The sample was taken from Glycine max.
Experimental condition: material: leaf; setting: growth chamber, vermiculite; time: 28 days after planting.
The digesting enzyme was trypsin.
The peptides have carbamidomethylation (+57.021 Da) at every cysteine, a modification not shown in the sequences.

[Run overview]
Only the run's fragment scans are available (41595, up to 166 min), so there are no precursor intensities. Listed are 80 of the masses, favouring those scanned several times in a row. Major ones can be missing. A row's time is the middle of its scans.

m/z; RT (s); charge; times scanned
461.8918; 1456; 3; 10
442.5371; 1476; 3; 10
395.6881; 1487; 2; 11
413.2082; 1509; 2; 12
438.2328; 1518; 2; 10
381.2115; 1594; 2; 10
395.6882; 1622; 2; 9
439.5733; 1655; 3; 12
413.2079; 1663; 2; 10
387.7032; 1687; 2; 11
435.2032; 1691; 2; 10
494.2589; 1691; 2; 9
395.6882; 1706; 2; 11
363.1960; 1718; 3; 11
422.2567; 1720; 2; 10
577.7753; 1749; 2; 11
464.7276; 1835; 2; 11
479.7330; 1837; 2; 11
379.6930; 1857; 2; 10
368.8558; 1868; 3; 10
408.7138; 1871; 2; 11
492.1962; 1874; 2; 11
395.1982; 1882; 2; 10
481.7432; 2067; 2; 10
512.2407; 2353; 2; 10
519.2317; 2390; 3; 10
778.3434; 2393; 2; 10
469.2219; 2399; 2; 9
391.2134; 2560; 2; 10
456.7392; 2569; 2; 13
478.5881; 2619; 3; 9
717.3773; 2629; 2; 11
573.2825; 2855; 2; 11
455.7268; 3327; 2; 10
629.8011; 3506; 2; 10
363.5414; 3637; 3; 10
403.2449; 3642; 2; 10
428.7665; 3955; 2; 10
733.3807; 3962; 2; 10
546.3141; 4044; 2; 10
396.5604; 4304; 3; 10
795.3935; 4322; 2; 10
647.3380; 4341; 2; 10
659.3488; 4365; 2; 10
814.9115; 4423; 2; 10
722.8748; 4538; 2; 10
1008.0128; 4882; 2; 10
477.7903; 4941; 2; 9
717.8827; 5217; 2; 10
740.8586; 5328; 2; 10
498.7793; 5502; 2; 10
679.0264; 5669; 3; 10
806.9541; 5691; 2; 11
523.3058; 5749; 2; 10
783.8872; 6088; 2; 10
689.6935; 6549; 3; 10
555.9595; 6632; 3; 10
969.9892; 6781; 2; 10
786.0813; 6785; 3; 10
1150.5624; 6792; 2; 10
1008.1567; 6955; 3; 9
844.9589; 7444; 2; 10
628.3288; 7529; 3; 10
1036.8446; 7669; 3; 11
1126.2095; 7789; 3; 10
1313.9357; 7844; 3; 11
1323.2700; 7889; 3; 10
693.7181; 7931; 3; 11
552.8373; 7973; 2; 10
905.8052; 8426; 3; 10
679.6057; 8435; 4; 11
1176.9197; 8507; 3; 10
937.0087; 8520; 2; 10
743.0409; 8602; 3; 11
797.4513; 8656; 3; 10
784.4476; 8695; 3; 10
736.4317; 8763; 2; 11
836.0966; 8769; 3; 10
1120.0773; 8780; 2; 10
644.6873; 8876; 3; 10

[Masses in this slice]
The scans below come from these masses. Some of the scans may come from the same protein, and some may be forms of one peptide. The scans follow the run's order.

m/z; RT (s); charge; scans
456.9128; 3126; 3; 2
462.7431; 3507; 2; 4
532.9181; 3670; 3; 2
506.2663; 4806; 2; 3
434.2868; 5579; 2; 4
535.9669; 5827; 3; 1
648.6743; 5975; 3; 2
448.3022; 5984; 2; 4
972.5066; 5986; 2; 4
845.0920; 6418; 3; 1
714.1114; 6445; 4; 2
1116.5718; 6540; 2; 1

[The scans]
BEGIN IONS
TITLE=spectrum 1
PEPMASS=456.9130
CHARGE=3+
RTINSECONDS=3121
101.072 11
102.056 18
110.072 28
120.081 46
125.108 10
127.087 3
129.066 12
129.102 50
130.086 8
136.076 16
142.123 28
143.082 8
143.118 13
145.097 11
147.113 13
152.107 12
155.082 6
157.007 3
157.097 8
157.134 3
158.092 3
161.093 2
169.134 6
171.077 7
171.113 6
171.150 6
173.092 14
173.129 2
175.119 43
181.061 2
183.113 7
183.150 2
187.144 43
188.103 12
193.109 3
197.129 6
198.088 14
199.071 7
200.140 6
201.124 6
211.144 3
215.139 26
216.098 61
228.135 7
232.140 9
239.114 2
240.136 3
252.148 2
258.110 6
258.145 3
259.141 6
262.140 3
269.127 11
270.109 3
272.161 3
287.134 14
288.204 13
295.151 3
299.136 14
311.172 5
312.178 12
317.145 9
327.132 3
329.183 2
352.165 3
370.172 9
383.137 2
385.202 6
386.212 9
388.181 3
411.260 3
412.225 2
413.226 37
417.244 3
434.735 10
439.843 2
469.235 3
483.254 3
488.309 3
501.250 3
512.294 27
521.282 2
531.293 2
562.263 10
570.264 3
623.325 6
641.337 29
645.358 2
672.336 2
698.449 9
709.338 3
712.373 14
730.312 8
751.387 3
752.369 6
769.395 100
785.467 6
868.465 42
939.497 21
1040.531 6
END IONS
Interpreted peaks: [(175.12, "y1 +R"), (312.18, "y2 +H"), (413.23, "y3 +T"), (512.29, "y4 +V"), (641.34, "y5 +E"), (712.37, "y6 +A"), (769.40, "y7 +G"), (385.20, "y7^2+"), (868.47, "y8 +V"), (434.74, "y8^2+"), (939.50, "y9 +A"), (215.14, "b2 +LT"), (329.18, "b3 +N"), (158.09, "y1-17"), (295.15, "y2-17"), (623.33, "y5-18"), (751.39, "y7-18"), (752.37, "y7-17"), (197.13, "b2-18"), (311.17, "b3-18"), (483.25, "b5-18"), (187.14, "a2"), (101.07, "int(GA-28)"), (129.07, "int(GA)"), (129.10, "int(VG-28)"), (143.12, "int(AV-28)"), (145.10, "int(TA-28)"), (155.08, "int(TA-18)"), (157.10, "int(VG)"), (171.11, "int(AV)"), (173.09, "int(TA)"), (173.13, "int(VT-28)"), (183.11, "int(VT-18)"), (188.10, "int(TN-28)"), (198.09, "int(TN-18)"), (201.12, "int(VT)"), (216.10, "int(TN)"), (228.14, "int(AVG)"), (239.11, "int(TH)"), (258.11, "int(GAE)"), (269.13, "int(NTA-18)"), (272.16, "int(TAV)"), (287.13, "int(NTA)"), (299.14, "int(TNT-18)"), (317.15, "int(TNT)"), (388.18, "int(TNTA)"), (102.06, "imm. E"), (110.07, "imm. H")]
Sequence: LTNTAVGAEVTHR
Match probability: 99%
Alternatives: none
Source protein: Uncharacterized protein (LOC100777928, I1N4A7)

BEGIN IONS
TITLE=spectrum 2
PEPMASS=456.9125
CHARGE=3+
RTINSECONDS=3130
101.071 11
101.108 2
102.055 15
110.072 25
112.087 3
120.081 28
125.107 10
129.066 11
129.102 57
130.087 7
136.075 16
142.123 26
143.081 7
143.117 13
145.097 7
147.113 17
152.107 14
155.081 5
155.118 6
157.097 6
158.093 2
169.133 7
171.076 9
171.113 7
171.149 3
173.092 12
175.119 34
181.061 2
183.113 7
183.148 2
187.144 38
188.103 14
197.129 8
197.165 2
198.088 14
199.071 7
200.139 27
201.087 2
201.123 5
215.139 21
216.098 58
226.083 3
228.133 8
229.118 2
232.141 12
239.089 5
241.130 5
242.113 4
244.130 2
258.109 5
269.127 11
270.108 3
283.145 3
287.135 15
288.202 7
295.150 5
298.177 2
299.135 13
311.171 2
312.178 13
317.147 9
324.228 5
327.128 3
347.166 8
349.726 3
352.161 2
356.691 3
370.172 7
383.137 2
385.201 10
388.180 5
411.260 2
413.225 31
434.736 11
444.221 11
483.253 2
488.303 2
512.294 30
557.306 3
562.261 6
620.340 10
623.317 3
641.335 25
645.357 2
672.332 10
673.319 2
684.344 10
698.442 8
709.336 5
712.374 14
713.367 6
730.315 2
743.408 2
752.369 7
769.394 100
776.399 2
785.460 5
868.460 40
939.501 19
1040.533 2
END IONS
Same precursor as scan 1 and at about the same time. Shared peaks include that scan's y4, y5, y6, y7, y7^2+, y8, y8^2+ and y9.
Interpreted peaks: [(175.12, "y1 +R"), (312.18, "y2 +H"), (413.23, "y3 +T"), (512.29, "y4 +V"), (641.34, "y5 +E"), (712.37, "y6 +A"), (356.69, "y6^2+"), (769.39, "y7 +G"), (385.20, "y7^2+"), (868.46, "y8 +V"), (434.74, "y8^2+"), (939.50, "y9 +A"), (215.14, "b2 +LT"), (158.09, "y1-17"), (295.15, "y2-17"), (752.37, "y7-17"), (197.13, "b2-18"), (311.17, "b3-18"), (483.25, "b5-18"), (187.14, "a2"), (228.13, "int(AVG)"), (258.11, "int(GAE)"), (269.13, "int(NTA-18)"), (287.14, "int(NTA)"), (299.14, "int(TNT-18)"), (317.15, "int(TNT)"), (388.18, "int(TNTA)"), (102.06, "imm. E"), (110.07, "imm. H"), (112.09, "imm. R-17")]
Sequence: LTNTAVGAEVTHR
Match probability: 99%
Alternatives: none
Source protein: Uncharacterized protein (LOC100777928, I1N4A7)

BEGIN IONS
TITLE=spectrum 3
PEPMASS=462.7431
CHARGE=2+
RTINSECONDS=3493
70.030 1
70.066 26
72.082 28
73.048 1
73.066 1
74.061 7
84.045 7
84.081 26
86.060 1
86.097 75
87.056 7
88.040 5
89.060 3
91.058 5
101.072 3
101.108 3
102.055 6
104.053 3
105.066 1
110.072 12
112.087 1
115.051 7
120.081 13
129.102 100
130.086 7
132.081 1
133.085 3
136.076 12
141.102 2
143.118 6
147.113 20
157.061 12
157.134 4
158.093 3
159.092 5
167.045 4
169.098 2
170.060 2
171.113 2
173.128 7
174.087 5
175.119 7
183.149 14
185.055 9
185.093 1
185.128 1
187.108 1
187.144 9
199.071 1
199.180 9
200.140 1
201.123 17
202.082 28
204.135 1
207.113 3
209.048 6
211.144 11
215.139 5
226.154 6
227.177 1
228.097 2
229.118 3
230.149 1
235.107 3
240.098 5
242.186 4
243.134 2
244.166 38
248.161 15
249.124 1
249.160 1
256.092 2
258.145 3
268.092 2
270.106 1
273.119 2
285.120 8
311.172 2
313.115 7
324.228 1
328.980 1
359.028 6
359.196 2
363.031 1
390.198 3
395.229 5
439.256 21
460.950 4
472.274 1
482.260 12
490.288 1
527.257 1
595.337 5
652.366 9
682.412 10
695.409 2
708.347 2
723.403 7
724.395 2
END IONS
Interpreted peaks: [(147.11, "y1 +K"), (248.16, "y2 +T"), (395.23, "y3 +F"), (482.26, "y4 +S"), (652.37, "y6 +GL"), (723.40, "y7 +A"), (202.08, "b2 +SN"), (273.12, "b3 +A"), (129.10, "y1-18"), (130.09, "y1-17"), (230.15, "y2-18"), (185.06, "b2-17"), (256.09, "b3-17"), (313.12, "b4-17"), (174.09, "a2"), (258.15, "int(GLS)"), (74.06, "imm. T"), (84.08, "imm. K-17"), (86.10, "imm. L/I"), (87.06, "imm. N"), (101.11, "imm. K"), (120.08, "imm. F")]
Sequence: SNAGLSFTK
Match probability: 99%
Alternatives: none
Source protein: Uncharacterized protein (LOC100777928, I1N4A7)

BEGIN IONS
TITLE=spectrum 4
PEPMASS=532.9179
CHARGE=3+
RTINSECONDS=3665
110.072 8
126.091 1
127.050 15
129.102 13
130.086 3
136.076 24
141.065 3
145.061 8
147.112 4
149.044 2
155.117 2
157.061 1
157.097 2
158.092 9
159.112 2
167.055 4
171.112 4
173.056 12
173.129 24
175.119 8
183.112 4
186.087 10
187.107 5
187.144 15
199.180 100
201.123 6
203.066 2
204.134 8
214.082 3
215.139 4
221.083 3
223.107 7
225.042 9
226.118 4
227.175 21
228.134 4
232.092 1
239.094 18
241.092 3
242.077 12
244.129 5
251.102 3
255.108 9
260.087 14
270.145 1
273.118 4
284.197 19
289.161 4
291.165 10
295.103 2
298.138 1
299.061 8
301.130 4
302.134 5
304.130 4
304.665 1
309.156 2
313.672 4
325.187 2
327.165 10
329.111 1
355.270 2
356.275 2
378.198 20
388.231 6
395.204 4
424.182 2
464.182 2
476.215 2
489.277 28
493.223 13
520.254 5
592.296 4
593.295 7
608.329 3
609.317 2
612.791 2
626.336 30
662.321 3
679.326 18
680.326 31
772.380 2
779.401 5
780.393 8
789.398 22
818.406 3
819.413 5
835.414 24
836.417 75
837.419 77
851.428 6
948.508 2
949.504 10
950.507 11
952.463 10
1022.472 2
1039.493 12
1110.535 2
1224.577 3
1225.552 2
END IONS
Interpreted peaks: [(175.12, "y1 +R"), (289.16, "y2 +N"), (388.23, "y3 +V"), (489.28, "y4 +T"), (626.34, "y5 +H"), (313.67, "y5^2+"), (789.40, "y6 +Y"), (395.20, "y6^2+"), (952.46, "y7 +Y"), (1039.49, "y8 +S"), (520.25, "y8^2+"), (1110.54, "y9 +A"), (1224.58, "y10 +N"), (612.79, "y10^2+"), (173.06, "b2 +GD"), (260.09, "b3 +S"), (158.09, "y1-17"), (608.33, "y5-18"), (609.32, "y5-17"), (304.67, "y5-18^2+"), (772.38, "y6-17"), (1022.47, "y8-17"), (242.08, "b3-18"), (145.06, "a2"), (232.09, "a3"), (255.11, "int(NAS-18)"), (273.12, "int(NAS)"), (110.07, "imm. H"), (136.08, "imm. Y")]
Sequence: GDSLNASYYHTVNR
Match probability: 99%
Alternatives: none
Source protein: a variant or close relative of Uncharacterized protein (LOC100777928, I1N4A7)

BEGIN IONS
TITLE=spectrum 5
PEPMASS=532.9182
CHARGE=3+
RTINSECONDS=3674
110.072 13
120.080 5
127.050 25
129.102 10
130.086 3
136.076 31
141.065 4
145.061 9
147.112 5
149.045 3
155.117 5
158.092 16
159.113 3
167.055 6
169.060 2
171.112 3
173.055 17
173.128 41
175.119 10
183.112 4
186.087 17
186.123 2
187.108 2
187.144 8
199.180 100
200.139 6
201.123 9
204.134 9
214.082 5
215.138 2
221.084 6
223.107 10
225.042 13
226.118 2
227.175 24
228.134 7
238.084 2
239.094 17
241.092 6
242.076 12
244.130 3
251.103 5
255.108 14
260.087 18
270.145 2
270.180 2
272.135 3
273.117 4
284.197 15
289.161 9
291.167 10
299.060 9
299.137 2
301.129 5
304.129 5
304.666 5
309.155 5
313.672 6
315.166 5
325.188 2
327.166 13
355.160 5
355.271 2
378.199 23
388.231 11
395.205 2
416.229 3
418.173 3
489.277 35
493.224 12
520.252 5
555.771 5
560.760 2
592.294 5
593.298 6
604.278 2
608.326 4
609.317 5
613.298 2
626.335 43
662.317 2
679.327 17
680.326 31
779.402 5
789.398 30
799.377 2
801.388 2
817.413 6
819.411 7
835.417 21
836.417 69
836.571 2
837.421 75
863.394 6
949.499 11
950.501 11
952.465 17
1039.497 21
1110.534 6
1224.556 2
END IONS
The same precursor as scan 4 and at about the same time. The peaks in common include scan 4's y5, y5^2+, y6, y6^2+, y7, y8, y8^2+ and y9.
Interpreted peaks: [(175.12, "y1 +R"), (289.16, "y2 +N"), (388.23, "y3 +V"), (489.28, "y4 +T"), (626.34, "y5 +H"), (313.67, "y5^2+"), (789.40, "y6 +Y"), (395.21, "y6^2+"), (952.47, "y7 +Y"), (1039.50, "y8 +S"), (520.25, "y8^2+"), (1110.53, "y9 +A"), (555.77, "y9^2+"), (173.06, "b2 +GD"), (260.09, "b3 +S"), (158.09, "y1-17"), (272.14, "y2-17"), (608.33, "y5-18"), (609.32, "y5-17"), (304.67, "y5-18^2+"), (604.28, "y10-17^2+"), (242.08, "b3-18"), (355.16, "b4-18"), (145.06, "a2"), (255.11, "int(NAS-18)"), (273.12, "int(NAS)"), (315.17, "int(SLN)"), (110.07, "imm. H"), (136.08, "imm. Y")]
Sequence: GDSLNASYYHTVNR
Match probability: 99%
Alternatives: none
Source protein: a variant or close relative of Uncharacterized protein (LOC100777928, I1N4A7)

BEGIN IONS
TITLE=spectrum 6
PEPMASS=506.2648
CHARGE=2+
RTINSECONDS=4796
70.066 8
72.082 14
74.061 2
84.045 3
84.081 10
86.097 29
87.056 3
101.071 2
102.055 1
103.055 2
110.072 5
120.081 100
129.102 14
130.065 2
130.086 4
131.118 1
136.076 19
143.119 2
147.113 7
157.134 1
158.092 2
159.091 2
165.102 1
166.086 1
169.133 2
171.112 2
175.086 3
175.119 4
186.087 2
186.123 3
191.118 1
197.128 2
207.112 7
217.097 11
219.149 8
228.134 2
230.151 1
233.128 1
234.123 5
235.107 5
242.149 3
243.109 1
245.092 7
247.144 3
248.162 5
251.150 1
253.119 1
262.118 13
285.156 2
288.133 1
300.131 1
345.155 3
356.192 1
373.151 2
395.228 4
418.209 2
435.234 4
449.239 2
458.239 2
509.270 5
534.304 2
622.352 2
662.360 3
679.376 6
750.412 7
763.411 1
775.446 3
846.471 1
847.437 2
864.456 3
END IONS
Interpreted peaks: [(147.11, "y1 +K"), (248.16, "y2 +T"), (395.23, "y3 +F"), (509.27, "y4 +N"), (622.35, "y5 +L"), (679.38, "y6 +G"), (750.41, "y7 +A"), (864.46, "y8 +N"), (262.12, "b2 +FN"), (129.10, "y1-18"), (130.09, "y1-17"), (230.15, "y2-18"), (847.44, "y8-17"), (245.09, "b2-17"), (373.15, "b4-17"), (234.12, "a2"), (143.12, "int(GL-28)"), (158.09, "int(NA-28)"), (171.11, "int(GL)"), (186.09, "int(NA)"), (228.13, "int(LN)"), (242.15, "int(AGL)"), (243.11, "int(NAG)"), (285.16, "int(GLN)"), (356.19, "int(NAGL)"), (74.06, "imm. T"), (84.08, "imm. K-17"), (86.10, "imm. L/I"), (87.06, "imm. N"), (120.08, "imm. F")]
Sequence: FNAGLNFTK
Match probability: 99%
Alternatives: none
Source protein: a variant or close relative of Uncharacterized protein (LOC100777928, I1N4A7)
Probably mixed in: YALQVPYR/2 at m/z 505.28, with y1 175.12, b2 235.11, y3 435.23, y4 534.30, y5 662.36, y6 775.45

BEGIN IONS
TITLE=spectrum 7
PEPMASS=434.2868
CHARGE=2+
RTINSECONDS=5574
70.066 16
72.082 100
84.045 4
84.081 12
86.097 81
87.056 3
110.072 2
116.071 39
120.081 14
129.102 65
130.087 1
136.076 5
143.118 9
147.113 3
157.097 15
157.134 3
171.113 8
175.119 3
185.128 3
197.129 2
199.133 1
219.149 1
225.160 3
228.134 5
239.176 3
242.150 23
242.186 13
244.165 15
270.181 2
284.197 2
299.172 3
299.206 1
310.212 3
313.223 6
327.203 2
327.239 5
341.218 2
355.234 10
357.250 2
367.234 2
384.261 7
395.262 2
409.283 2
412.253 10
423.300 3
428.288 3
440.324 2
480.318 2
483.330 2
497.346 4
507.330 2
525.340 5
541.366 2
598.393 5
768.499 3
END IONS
Interpreted peaks: [(116.07, "y1 +P"), (244.17, "y2 +K"), (357.25, "y3 +L"), (428.29, "y4 +A"), (541.37, "y5 +L"), (598.39, "y6 +G"), (768.50, "y8 +GL"), (157.10, "b2 +VG"), (270.18, "b3 +L"), (327.20, "b4 +G"), (129.10, "a2"), (242.19, "a3"), (299.21, "a4"), (143.12, "int(GL-28)"), (157.13, "int(LA-28)"), (171.11, "int(GL)"), (185.13, "int(LA)"), (228.13, "int(GLG)"), (242.15, "int(GLA)"), (284.20, "int(LGL)"), (313.22, "int(ALK)"), (341.22, "int(GLGL)"), (355.23, "int(LGLA)"), (70.07, "imm. P"), (72.08, "imm. V"), (84.08, "imm. K-17"), (86.10, "imm. L/I")]
Sequence: VGLGLALKP
Match probability: 90%
Alternatives: VGLAVALKP (10%)
More than one sequence is compatible with the scan.
Source protein: a variant or close relative of Uncharacterized protein (LOC100777928, I1N4A7)

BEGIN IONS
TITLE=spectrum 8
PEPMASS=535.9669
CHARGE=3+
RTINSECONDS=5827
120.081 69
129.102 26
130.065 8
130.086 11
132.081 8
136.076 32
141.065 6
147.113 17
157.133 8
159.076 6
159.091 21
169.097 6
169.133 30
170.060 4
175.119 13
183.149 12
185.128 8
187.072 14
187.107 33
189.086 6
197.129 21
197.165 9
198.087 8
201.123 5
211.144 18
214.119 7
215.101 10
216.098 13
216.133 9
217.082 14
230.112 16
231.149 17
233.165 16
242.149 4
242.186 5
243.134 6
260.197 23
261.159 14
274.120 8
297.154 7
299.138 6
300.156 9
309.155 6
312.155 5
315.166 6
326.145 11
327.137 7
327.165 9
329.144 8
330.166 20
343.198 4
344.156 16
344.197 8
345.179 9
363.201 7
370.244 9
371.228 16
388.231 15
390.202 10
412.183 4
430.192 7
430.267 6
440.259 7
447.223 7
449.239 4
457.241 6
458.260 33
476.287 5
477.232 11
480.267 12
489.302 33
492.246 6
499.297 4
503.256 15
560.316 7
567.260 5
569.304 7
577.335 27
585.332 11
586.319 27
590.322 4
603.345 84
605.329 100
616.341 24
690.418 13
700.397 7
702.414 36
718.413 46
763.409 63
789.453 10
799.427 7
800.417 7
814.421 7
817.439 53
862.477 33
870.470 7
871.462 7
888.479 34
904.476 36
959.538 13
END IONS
Interpreted peaks: [(147.11, "y1 +K"), (260.20, "y2 +L"), (489.30, "y4 +TQ"), (603.35, "y5 +N"), (702.41, "y6 +V"), (817.44, "y7 +D"), (888.48, "y8 +A"), (216.13, "b2 +KS"), (345.18, "b3 +E"), (458.26, "b4 +L"), (605.33, "b5 +F"), (718.41, "b6 +L"), (789.45, "b7 +A"), (904.48, "b8 +D"), (129.10, "y1-18"), (130.09, "y1-17"), (242.19, "y2-18"), (370.24, "y3-18"), (371.23, "y3-17"), (585.33, "y5-18"), (586.32, "y5-17"), (343.20, "y6-17^2+"), (799.43, "y7-18"), (800.42, "y7-17"), (870.47, "y8-18"), (327.17, "b3-18"), (700.40, "b6-18"), (430.27, "a4"), (577.34, "a5"), (690.42, "a6"), (157.13, "int(LA-28)"), (159.08, "int(AD-28)"), (185.13, "int(LA)"), (187.07, "int(AD)"), (187.11, "int(DV-28)"), (189.09, "int(SE-28)"), (198.09, "int(NT-18)"), (214.12, "int(VN)"), (215.10, "int(DV)"), (216.10, "int(NT)"), (217.08, "int(SE)"), (230.11, "int(TQ)"), (233.17, "int(LF-28)"), (242.15, "int(QL)"), (243.13, "int(EL)"), (261.16, "int(LF)"), (297.15, "int(VNT-18)"), (300.16, "int(LAD)"), (312.16, "int(SEL-18)"), (315.17, "int(VNT)"), (326.15, "int(NTQ-18)"), (329.14, "int(DVN)"), (330.17, "int(SEL)"), (344.16, "int(NTQ)"), (390.20, "int(ELF)"), (430.19, "int(DVNT)"), (447.22, "int(FLAD)"), (457.24, "int(NTQL)"), (477.23, "int(SELF)"), (120.08, "imm. F")]
Sequence: KSELFLADVNTQLK
Match probability: 99%
Alternatives: none
Source protein: Uncharacterized protein (LOC100777928, I1N4A7)
Probably mixed in: LPVFLDGGVR/2 at m/z 536.81, with y1 175.12, b2 211.14, y4 388.23, y5 503.26, y6 616.34, y7 763.41, y8 862.48

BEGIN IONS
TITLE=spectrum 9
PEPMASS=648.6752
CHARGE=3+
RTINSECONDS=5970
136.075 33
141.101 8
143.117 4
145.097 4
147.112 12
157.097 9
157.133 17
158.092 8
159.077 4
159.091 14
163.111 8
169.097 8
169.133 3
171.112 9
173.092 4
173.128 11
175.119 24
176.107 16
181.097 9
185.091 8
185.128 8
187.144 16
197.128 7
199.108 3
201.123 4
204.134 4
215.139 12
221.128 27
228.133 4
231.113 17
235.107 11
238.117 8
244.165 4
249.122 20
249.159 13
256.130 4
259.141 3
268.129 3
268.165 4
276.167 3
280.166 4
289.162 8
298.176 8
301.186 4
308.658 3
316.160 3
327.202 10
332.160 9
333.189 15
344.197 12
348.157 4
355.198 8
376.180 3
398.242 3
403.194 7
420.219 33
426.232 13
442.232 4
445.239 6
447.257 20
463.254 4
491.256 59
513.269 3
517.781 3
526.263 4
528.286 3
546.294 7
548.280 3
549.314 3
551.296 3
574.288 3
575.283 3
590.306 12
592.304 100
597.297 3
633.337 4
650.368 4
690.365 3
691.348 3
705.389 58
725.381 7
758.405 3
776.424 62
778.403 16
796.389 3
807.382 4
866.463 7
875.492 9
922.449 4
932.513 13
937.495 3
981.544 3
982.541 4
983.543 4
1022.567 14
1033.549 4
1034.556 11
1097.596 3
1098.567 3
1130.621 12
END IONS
Interpreted peaks: [(175.12, "y1 +R"), (276.17, "y2 +T"), (333.19, "y3 +G"), (420.22, "y4 +S"), (491.26, "y5 +A"), (592.30, "y6 +T"), (705.39, "y7 +I"), (776.42, "y8 +A"), (875.49, "y9 +V"), (932.51, "y10 +G"), (1130.62, "y12 +PT"), (249.12, "b2 +FT"), (463.25, "b4 +IT"), (158.09, "y1-17"), (259.14, "y2-17"), (316.16, "y3-17"), (403.19, "y4-17"), (574.29, "y6-18"), (575.28, "y6-17"), (231.11, "b2-18"), (344.20, "b3-18"), (445.24, "b4-18"), (546.29, "b5-18"), (796.39, "b7-18"), (221.13, "a2"), (143.12, "int(VA-28)"), (145.10, "int(TA-28)"), (157.10, "int(GV)"), (157.13, "int(AI-28)"), (159.08, "int(TG)"), (171.11, "int(VA)"), (173.09, "int(TA)"), (181.10, "int(PT-18)"), (185.09, "int(SP)"), (185.13, "int(AI)"), (187.14, "int(TI-28)"), (197.13, "int(TI-18)"), (199.11, "int(PT)"), (215.14, "int(TI)"), (228.13, "int(GVA)"), (238.12, "int(PTG-18)"), (256.13, "int(PTG)"), (348.16, "int(YSP)"), (355.20, "int(PTGV)"), (426.23, "int(PTGVA)"), (136.08, "imm. Y")]
Sequence: FTITTYSPTGVAITASGTR
Match probability: 99%
Alternatives: none
Source protein: Uncharacterized protein (LOC100777928, I1N4A7)

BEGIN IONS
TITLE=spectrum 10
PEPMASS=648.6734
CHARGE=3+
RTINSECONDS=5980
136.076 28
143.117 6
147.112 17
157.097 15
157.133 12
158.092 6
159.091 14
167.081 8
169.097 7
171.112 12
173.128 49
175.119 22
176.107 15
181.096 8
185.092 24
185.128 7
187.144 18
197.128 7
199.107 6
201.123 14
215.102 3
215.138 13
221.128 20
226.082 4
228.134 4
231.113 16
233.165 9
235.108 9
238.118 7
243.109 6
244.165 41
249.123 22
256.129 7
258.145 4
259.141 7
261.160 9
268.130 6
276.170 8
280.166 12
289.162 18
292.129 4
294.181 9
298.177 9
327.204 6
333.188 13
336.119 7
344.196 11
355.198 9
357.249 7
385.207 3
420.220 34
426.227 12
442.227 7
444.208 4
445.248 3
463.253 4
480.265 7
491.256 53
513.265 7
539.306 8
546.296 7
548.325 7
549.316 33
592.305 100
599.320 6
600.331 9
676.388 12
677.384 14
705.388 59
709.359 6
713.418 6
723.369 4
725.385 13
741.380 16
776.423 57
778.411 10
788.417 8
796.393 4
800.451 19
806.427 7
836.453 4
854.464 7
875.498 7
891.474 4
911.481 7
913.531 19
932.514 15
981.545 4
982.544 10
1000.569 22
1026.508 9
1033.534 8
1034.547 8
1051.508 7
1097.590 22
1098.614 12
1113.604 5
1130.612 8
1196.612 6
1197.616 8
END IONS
The same precursor as scan 9 and at about the same time. The peaks in common include scan 9's y4, y5, y6, y7, y8, y9, y10 and y12.
Interpreted peaks: [(175.12, "y1 +R"), (276.17, "y2 +T"), (333.19, "y3 +G"), (420.22, "y4 +S"), (491.26, "y5 +A"), (592.31, "y6 +T"), (705.39, "y7 +I"), (776.42, "y8 +A"), (875.50, "y9 +V"), (932.51, "y10 +G"), (1130.61, "y12 +PT"), (741.38, "y15^2+ +TYS"), (249.12, "b2 +FT"), (463.25, "b4 +IT"), (158.09, "y1-17"), (259.14, "y2-17"), (231.11, "b2-18"), (344.20, "b3-18"), (445.25, "b4-18"), (546.30, "b5-18"), (709.36, "b6-18"), (796.39, "b7-18"), (1051.51, "b10-18"), (221.13, "a2"), (143.12, "int(VA-28)"), (157.10, "int(GV)"), (157.13, "int(AI-28)"), (167.08, "int(SP-18)"), (171.11, "int(VA)"), (181.10, "int(PT-18)"), (185.09, "int(SP)"), (185.13, "int(AI)"), (187.14, "int(TI-28)"), (197.13, "int(TI-18)"), (199.11, "int(PT)"), (215.14, "int(TI)"), (228.13, "int(GVA)"), (238.12, "int(PTG-18)"), (256.13, "int(PTG)"), (258.15, "int(TGV)"), (355.20, "int(PTGV)"), (136.08, "imm. Y")]
Sequence: FTITTYSPTGVAITASGTR
Match probability: 99%
Alternatives: none
Source protein: Uncharacterized protein (LOC100777928, I1N4A7)

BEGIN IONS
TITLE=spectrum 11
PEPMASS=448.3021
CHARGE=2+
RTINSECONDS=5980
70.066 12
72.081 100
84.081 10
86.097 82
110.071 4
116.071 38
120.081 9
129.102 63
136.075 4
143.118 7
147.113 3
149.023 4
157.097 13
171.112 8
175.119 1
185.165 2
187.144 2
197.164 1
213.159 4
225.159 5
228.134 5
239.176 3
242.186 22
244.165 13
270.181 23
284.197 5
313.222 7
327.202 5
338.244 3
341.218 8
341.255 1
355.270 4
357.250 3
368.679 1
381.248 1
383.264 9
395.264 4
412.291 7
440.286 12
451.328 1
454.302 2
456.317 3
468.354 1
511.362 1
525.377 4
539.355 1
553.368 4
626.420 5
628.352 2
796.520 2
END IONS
Interpreted peaks: [(116.07, "y1 +P"), (244.17, "y2 +K"), (357.25, "y3 +L"), (456.32, "y4 +V"), (626.42, "y6 +GL"), (796.52, "y8 +GL"), (157.10, "b2 +VG"), (270.18, "b3 +L"), (327.20, "b4 +G"), (440.29, "b5 +L"), (539.36, "b6 +V"), (129.10, "a2"), (242.19, "a3"), (412.29, "a5"), (511.36, "a6"), (143.12, "int(GL-28)"), (171.11, "int(GL)"), (185.17, "int(LV-28)"), (213.16, "int(LV)"), (228.13, "int(GLG)"), (284.20, "int(LGL)"), (341.22, "int(GLGL)"), (341.26, "int(VLK)"), (383.26, "int(LGLV)"), (70.07, "imm. P"), (72.08, "imm. V"), (84.08, "imm. K-17"), (86.10, "imm. L/I")]
Sequence: VGLGLVLKP
Match probability: 99%
Alternatives: none
Source protein: a variant or close relative of Uncharacterized protein (LOC100777928, I1N4A7)

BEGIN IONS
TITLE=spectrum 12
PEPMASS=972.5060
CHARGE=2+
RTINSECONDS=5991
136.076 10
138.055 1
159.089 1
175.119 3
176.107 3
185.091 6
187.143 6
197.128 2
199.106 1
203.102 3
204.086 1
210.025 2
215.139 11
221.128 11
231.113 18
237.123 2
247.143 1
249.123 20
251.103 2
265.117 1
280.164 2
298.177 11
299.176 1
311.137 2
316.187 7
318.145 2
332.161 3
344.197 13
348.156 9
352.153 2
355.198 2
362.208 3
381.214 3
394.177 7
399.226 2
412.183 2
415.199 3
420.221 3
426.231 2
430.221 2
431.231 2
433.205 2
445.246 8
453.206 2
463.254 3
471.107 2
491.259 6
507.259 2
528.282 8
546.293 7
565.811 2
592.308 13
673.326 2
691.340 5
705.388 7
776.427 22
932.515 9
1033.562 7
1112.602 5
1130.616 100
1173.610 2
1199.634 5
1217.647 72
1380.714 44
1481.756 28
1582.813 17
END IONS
The same neutral mass as scan 10, at another charge and at about the same time. The peaks in common include that scan's y1, y4, y5, y6, y7, y8, y10 and y12.
Interpreted peaks: [(175.12, "y1 +R"), (420.22, "y4 +SGT"), (491.26, "y5 +A"), (592.31, "y6 +T"), (705.39, "y7 +I"), (776.43, "y8 +A"), (932.52, "y10 +GV"), (1033.56, "y11 +T"), (1130.62, "y12 +P"), (565.81, "y12^2+"), (1217.65, "y13 +S"), (1380.71, "y14 +Y"), (1481.76, "y15 +T"), (1582.81, "y16 +T"), (249.12, "b2 +FT"), (362.21, "b3 +I"), (463.25, "b4 +T"), (1112.60, "y12-18"), (1199.63, "y13-18"), (231.11, "b2-18"), (344.20, "b3-18"), (445.25, "b4-18"), (546.29, "b5-18"), (221.13, "a2"), (185.09, "int(SP)"), (187.14, "int(TI-28)"), (197.13, "int(TI-18)"), (199.11, "int(PT)"), (203.10, "int(TT)"), (215.14, "int(TI)"), (237.12, "int(TY-28)"), (251.10, "int(YS)"), (265.12, "int(TY)"), (298.18, "int(TIT-18)"), (316.19, "int(TIT)"), (348.16, "int(YSP)"), (352.15, "int(TYS)"), (355.20, "int(PTGV)"), (426.23, "int(PTGVA)"), (136.08, "imm. Y")]
Sequence: FTITTYSPTGVAITASGTR
Match probability: 99%
Alternatives: none
Source protein: Uncharacterized protein (LOC100777928, I1N4A7)

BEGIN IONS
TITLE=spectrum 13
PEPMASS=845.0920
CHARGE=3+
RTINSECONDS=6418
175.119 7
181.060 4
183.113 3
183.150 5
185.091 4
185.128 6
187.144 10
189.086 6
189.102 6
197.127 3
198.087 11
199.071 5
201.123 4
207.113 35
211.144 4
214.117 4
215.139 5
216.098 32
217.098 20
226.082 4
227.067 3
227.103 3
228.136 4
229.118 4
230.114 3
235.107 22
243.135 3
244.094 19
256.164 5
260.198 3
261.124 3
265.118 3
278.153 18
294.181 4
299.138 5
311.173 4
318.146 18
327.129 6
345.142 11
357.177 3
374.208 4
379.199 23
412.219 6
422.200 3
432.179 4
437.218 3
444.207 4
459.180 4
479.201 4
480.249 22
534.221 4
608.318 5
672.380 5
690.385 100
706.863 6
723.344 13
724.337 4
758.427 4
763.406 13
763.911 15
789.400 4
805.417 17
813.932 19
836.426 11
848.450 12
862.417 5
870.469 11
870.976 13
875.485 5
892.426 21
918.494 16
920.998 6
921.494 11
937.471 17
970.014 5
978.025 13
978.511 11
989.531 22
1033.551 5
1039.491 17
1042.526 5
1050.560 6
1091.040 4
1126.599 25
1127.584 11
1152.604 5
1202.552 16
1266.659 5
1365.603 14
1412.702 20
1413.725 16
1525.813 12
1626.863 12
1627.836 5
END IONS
Interpreted peaks: [(278.15, "y2 +MK"), (379.20, "y3 +T"), (480.25, "y4 +T"), (690.39, "y6 +PL"), (805.42, "y7 +D"), (918.49, "y8 +L"), (989.53, "y9 +A"), (1126.60, "y10 +H"), (1412.70, "y13 +GTQ"), (706.86, "y13^2+"), (1525.81, "y14 +L"), (763.41, "y14^2+"), (1626.86, "y15 +T"), (813.93, "y15^2+"), (870.47, "y16^2+ +L"), (921.00, "y17^2+ +T"), (978.03, "y18^2+ +N"), (1042.53, "y19^2+ +E"), (235.11, "b2 +FS"), (261.12, "y2-17"), (672.38, "y6-18"), (1033.55, "y19-18^2+"), (1091.04, "y20-17^2+"), (217.10, "b2-18"), (318.15, "b3-18"), (207.11, "a2"), (183.15, "int(PL-28)"), (185.13, "int(AL)"), (187.14, "int(TL-28)"), (189.09, "int(ST)"), (197.13, "int(TL-18)"), (198.09, "int(TN-18)"), (201.12, "int(LD-28)"), (211.14, "int(PL)"), (215.14, "int(TL)"), (216.10, "int(TN)"), (226.08, "int(NE-18)"), (229.12, "int(LD)"), (230.11, "int(TQ)"), (244.09, "int(NE)"), (327.13, "int(TNE-18)"), (345.14, "int(TNE)"), (459.18, "int(TNEN)"), (763.91, "y14^2+ isotope"), (870.98, "y16^2+ isotope"), (921.49, "y17^2+ isotope")]
Sequence: FSTNENTLTLGTQHALDPLTTMK
Match probability: 99%
Alternatives: none
Source protein: a variant or close relative of Uncharacterized protein (LOC100777928, I1N4A7)

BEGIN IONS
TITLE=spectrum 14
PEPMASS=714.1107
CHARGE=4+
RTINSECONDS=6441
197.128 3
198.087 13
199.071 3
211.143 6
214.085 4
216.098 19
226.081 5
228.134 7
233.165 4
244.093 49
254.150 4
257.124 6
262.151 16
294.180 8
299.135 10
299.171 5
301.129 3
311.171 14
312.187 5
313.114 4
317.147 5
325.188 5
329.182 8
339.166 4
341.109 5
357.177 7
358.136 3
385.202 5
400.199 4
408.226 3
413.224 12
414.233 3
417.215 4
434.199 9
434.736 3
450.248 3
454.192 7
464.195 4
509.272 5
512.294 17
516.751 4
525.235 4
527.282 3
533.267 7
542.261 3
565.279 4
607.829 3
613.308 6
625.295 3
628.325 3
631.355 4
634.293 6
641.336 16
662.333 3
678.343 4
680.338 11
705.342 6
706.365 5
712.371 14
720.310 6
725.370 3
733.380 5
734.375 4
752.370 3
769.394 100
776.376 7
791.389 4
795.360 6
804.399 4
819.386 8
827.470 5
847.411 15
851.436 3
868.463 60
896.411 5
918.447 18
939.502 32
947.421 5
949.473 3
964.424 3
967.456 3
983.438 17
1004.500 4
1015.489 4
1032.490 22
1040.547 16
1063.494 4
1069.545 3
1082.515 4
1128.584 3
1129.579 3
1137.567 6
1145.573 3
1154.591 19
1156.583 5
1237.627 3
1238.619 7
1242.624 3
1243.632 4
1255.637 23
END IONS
Relative to scan 1, the neutral mass is about 1484.70 Da heavier. Recurring here: scan 1's y4, y5, y6, y7, y7^2+, y8, y8^2+ and y9.
Interpreted peaks: [(413.22, "y3 +THR"), (512.29, "y4 +V"), (641.34, "y5 +E"), (712.37, "y6 +A"), (769.39, "y7 +G"), (385.20, "y7^2+"), (868.46, "y8 +V"), (434.74, "y8^2+"), (939.50, "y9 +A"), (1040.55, "y10 +T"), (1154.59, "y11 +N"), (1255.64, "y12 +T"), (628.33, "y12^2+"), (527.28, "y15^3+ +NPL"), (1156.58, "y21^2+"), (244.09, "b3 +GDA"), (357.18, "b4 +L"), (542.26, "b6 +NA"), (752.37, "y7-17"), (851.44, "y8-17"), (1137.57, "y11-17"), (1237.63, "y12-18"), (1238.62, "y12-17"), (226.08, "b3-18"), (339.17, "b4-18"), (454.19, "b5-17"), (525.24, "b6-17"), (791.39, "b15-17^2+"), (216.10, "a3"), (329.18, "a4"), (211.14, "int(PL)"), (228.13, "int(LN)"), (257.12, "int(NAA)"), (299.14, "int(TNT-18)"), (299.17, "int(ALN)"), (301.13, "int(YH)"), (311.17, "int(VNP)"), (317.15, "int(TNT)"), (325.19, "int(NPL)"), (400.20, "int(YHV)"), (450.25, "int(HVVN)"), (464.20, "int(YYH)")]
Sequence: GDALNAAYYHVVNPLTNTAVGAEVTHR
Match probability: 99%
Alternatives: none
Source protein: Uncharacterized protein (LOC100777928, I1N4A7)

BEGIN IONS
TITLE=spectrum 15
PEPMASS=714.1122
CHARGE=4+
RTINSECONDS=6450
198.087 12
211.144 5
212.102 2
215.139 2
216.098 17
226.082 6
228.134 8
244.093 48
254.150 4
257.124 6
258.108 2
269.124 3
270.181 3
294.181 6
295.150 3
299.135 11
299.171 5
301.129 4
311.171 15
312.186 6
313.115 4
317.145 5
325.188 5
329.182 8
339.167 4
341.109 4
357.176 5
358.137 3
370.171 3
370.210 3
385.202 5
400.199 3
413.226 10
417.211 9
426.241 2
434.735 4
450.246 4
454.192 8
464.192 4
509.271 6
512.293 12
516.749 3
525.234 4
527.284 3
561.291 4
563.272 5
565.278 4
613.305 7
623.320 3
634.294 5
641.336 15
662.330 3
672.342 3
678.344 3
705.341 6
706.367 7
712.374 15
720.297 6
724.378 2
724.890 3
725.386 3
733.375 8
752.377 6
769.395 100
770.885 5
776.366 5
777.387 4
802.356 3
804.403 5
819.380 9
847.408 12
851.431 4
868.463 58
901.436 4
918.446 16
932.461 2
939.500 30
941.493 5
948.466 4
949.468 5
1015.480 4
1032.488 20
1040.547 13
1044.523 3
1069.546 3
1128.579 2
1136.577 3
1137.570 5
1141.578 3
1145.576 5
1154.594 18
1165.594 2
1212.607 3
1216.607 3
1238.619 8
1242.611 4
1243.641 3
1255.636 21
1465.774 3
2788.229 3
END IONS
The same precursor as scan 14 and at about the same time. Recurring here: scan 14's y7, y7^2+, y8, y8^2+, y9, y10, y11 and y12.
Interpreted peaks: [(413.23, "y3 +THR"), (512.29, "y4 +V"), (641.34, "y5 +E"), (712.37, "y6 +A"), (769.40, "y7 +G"), (385.20, "y7^2+"), (868.46, "y8 +V"), (434.74, "y8^2+"), (939.50, "y9 +A"), (1040.55, "y10 +T"), (1154.59, "y11 +N"), (1255.64, "y12 +T"), (1465.77, "y14 +PL"), (244.09, "b3 +GDA"), (357.18, "b4 +L"), (295.15, "y2-17"), (623.32, "y5-18"), (851.43, "y8-17"), (1136.58, "y11-18"), (1137.57, "y11-17"), (1238.62, "y12-17"), (226.08, "b3-18"), (339.17, "b4-18"), (454.19, "b5-17"), (525.23, "b6-17"), (216.10, "a3"), (329.18, "a4"), (211.14, "int(PL)"), (212.10, "int(NP)"), (215.14, "int(LT)"), (228.13, "int(LN)"), (257.12, "int(NAA)"), (258.11, "int(GAE)"), (299.14, "int(TNT-18)"), (299.17, "int(ALN)"), (301.13, "int(YH)"), (311.17, "int(VNP)"), (317.15, "int(TNT)"), (325.19, "int(NPL)"), (370.21, "int(ALNA)"), (400.20, "int(YHV)"), (450.25, "int(HVVN)"), (464.19, "int(YYH)"), (527.28, "int(PLTNT)")]
Sequence: GDALNAAYYHVVNPLTNTAVGAEVTHR
Match probability: 99%
Alternatives: none
Source protein: Uncharacterized protein (LOC100777928, I1N4A7)

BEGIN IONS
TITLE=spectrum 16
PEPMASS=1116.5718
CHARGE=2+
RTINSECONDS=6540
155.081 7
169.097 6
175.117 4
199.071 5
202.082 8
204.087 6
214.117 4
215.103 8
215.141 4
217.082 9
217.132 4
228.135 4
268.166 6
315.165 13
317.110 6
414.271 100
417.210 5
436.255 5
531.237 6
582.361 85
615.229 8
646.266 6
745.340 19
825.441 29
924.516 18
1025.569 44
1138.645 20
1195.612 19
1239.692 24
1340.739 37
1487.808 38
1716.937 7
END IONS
Interpreted peaks: [(414.27, "y4"), (582.36, "y6 +PA"), (825.44, "y8 +NE"), (924.52, "y9 +V"), (1025.57, "y10 +T"), (1138.65, "y11 +I"), (1239.69, "y12 +T"), (1340.74, "y13 +T"), (1487.81, "y14 +F"), (215.10, "b2 +VD"), (745.34, "b7"), (615.23, "b6-17"), (155.08, "int(PG)"), (169.10, "int(PA)"), (199.07, "int(DT-18)"), (202.08, "int(SN)"), (214.12, "int(VN)"), (217.08, "int(DT)"), (228.14, "int(NL)"), (268.17, "int(PGL)"), (315.17, "int(SNL)"), (317.11, "int(DSN)"), (436.26, "int(PAPGL)")]
Sequence: VDTDSNLFTTITVNEPAPGLK
Match probability: 99%
Alternatives: none
Source protein: Uncharacterized protein (LOC100777928, I1N4A7)

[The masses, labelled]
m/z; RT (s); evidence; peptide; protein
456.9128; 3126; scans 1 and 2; LTNTAVGAEVTHR; Uncharacterized protein (I1N4A7)
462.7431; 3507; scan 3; SNAGLSFTK; Uncharacterized protein (I1N4A7)
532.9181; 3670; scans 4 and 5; GDSLNASYYHTVNR; a variant or close relative of Uncharacterized protein (I1N4A7)
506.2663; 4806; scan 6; FNAGLNFTK; a variant or close relative of Uncharacterized protein (I1N4A7)
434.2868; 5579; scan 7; VGLGLALKP; a variant or close relative of Uncharacterized protein (I1N4A7)
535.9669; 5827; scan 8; KSELFLADVNTQLK; Uncharacterized protein (I1N4A7)
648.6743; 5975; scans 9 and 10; FTITTYSPTGVAITASGTR; Uncharacterized protein (I1N4A7)
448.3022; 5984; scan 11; VGLGLVLKP; a variant or close relative of Uncharacterized protein (I1N4A7)
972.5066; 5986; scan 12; FTITTYSPTGVAITASGTR; Uncharacterized protein (I1N4A7)
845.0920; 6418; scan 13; FSTNENTLTLGTQHALDPLTTMK; a variant or close relative of Uncharacterized protein (I1N4A7)
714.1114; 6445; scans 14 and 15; GDALNAAYYHVVNPLTNTAVGAEVTHR; Uncharacterized protein (I1N4A7)
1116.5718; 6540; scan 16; VDTDSNLFTTITVNEPAPGLK; Uncharacterized protein (I1N4A7)

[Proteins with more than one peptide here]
- Scans 1, 2, 3, 4, 5, 6, 7, 8, 9, 10, 11, 12, 13, 14, 15 and 16: 11 peptides of Uncharacterized protein (LOC100777928, I1N4A7) or of its close relatives.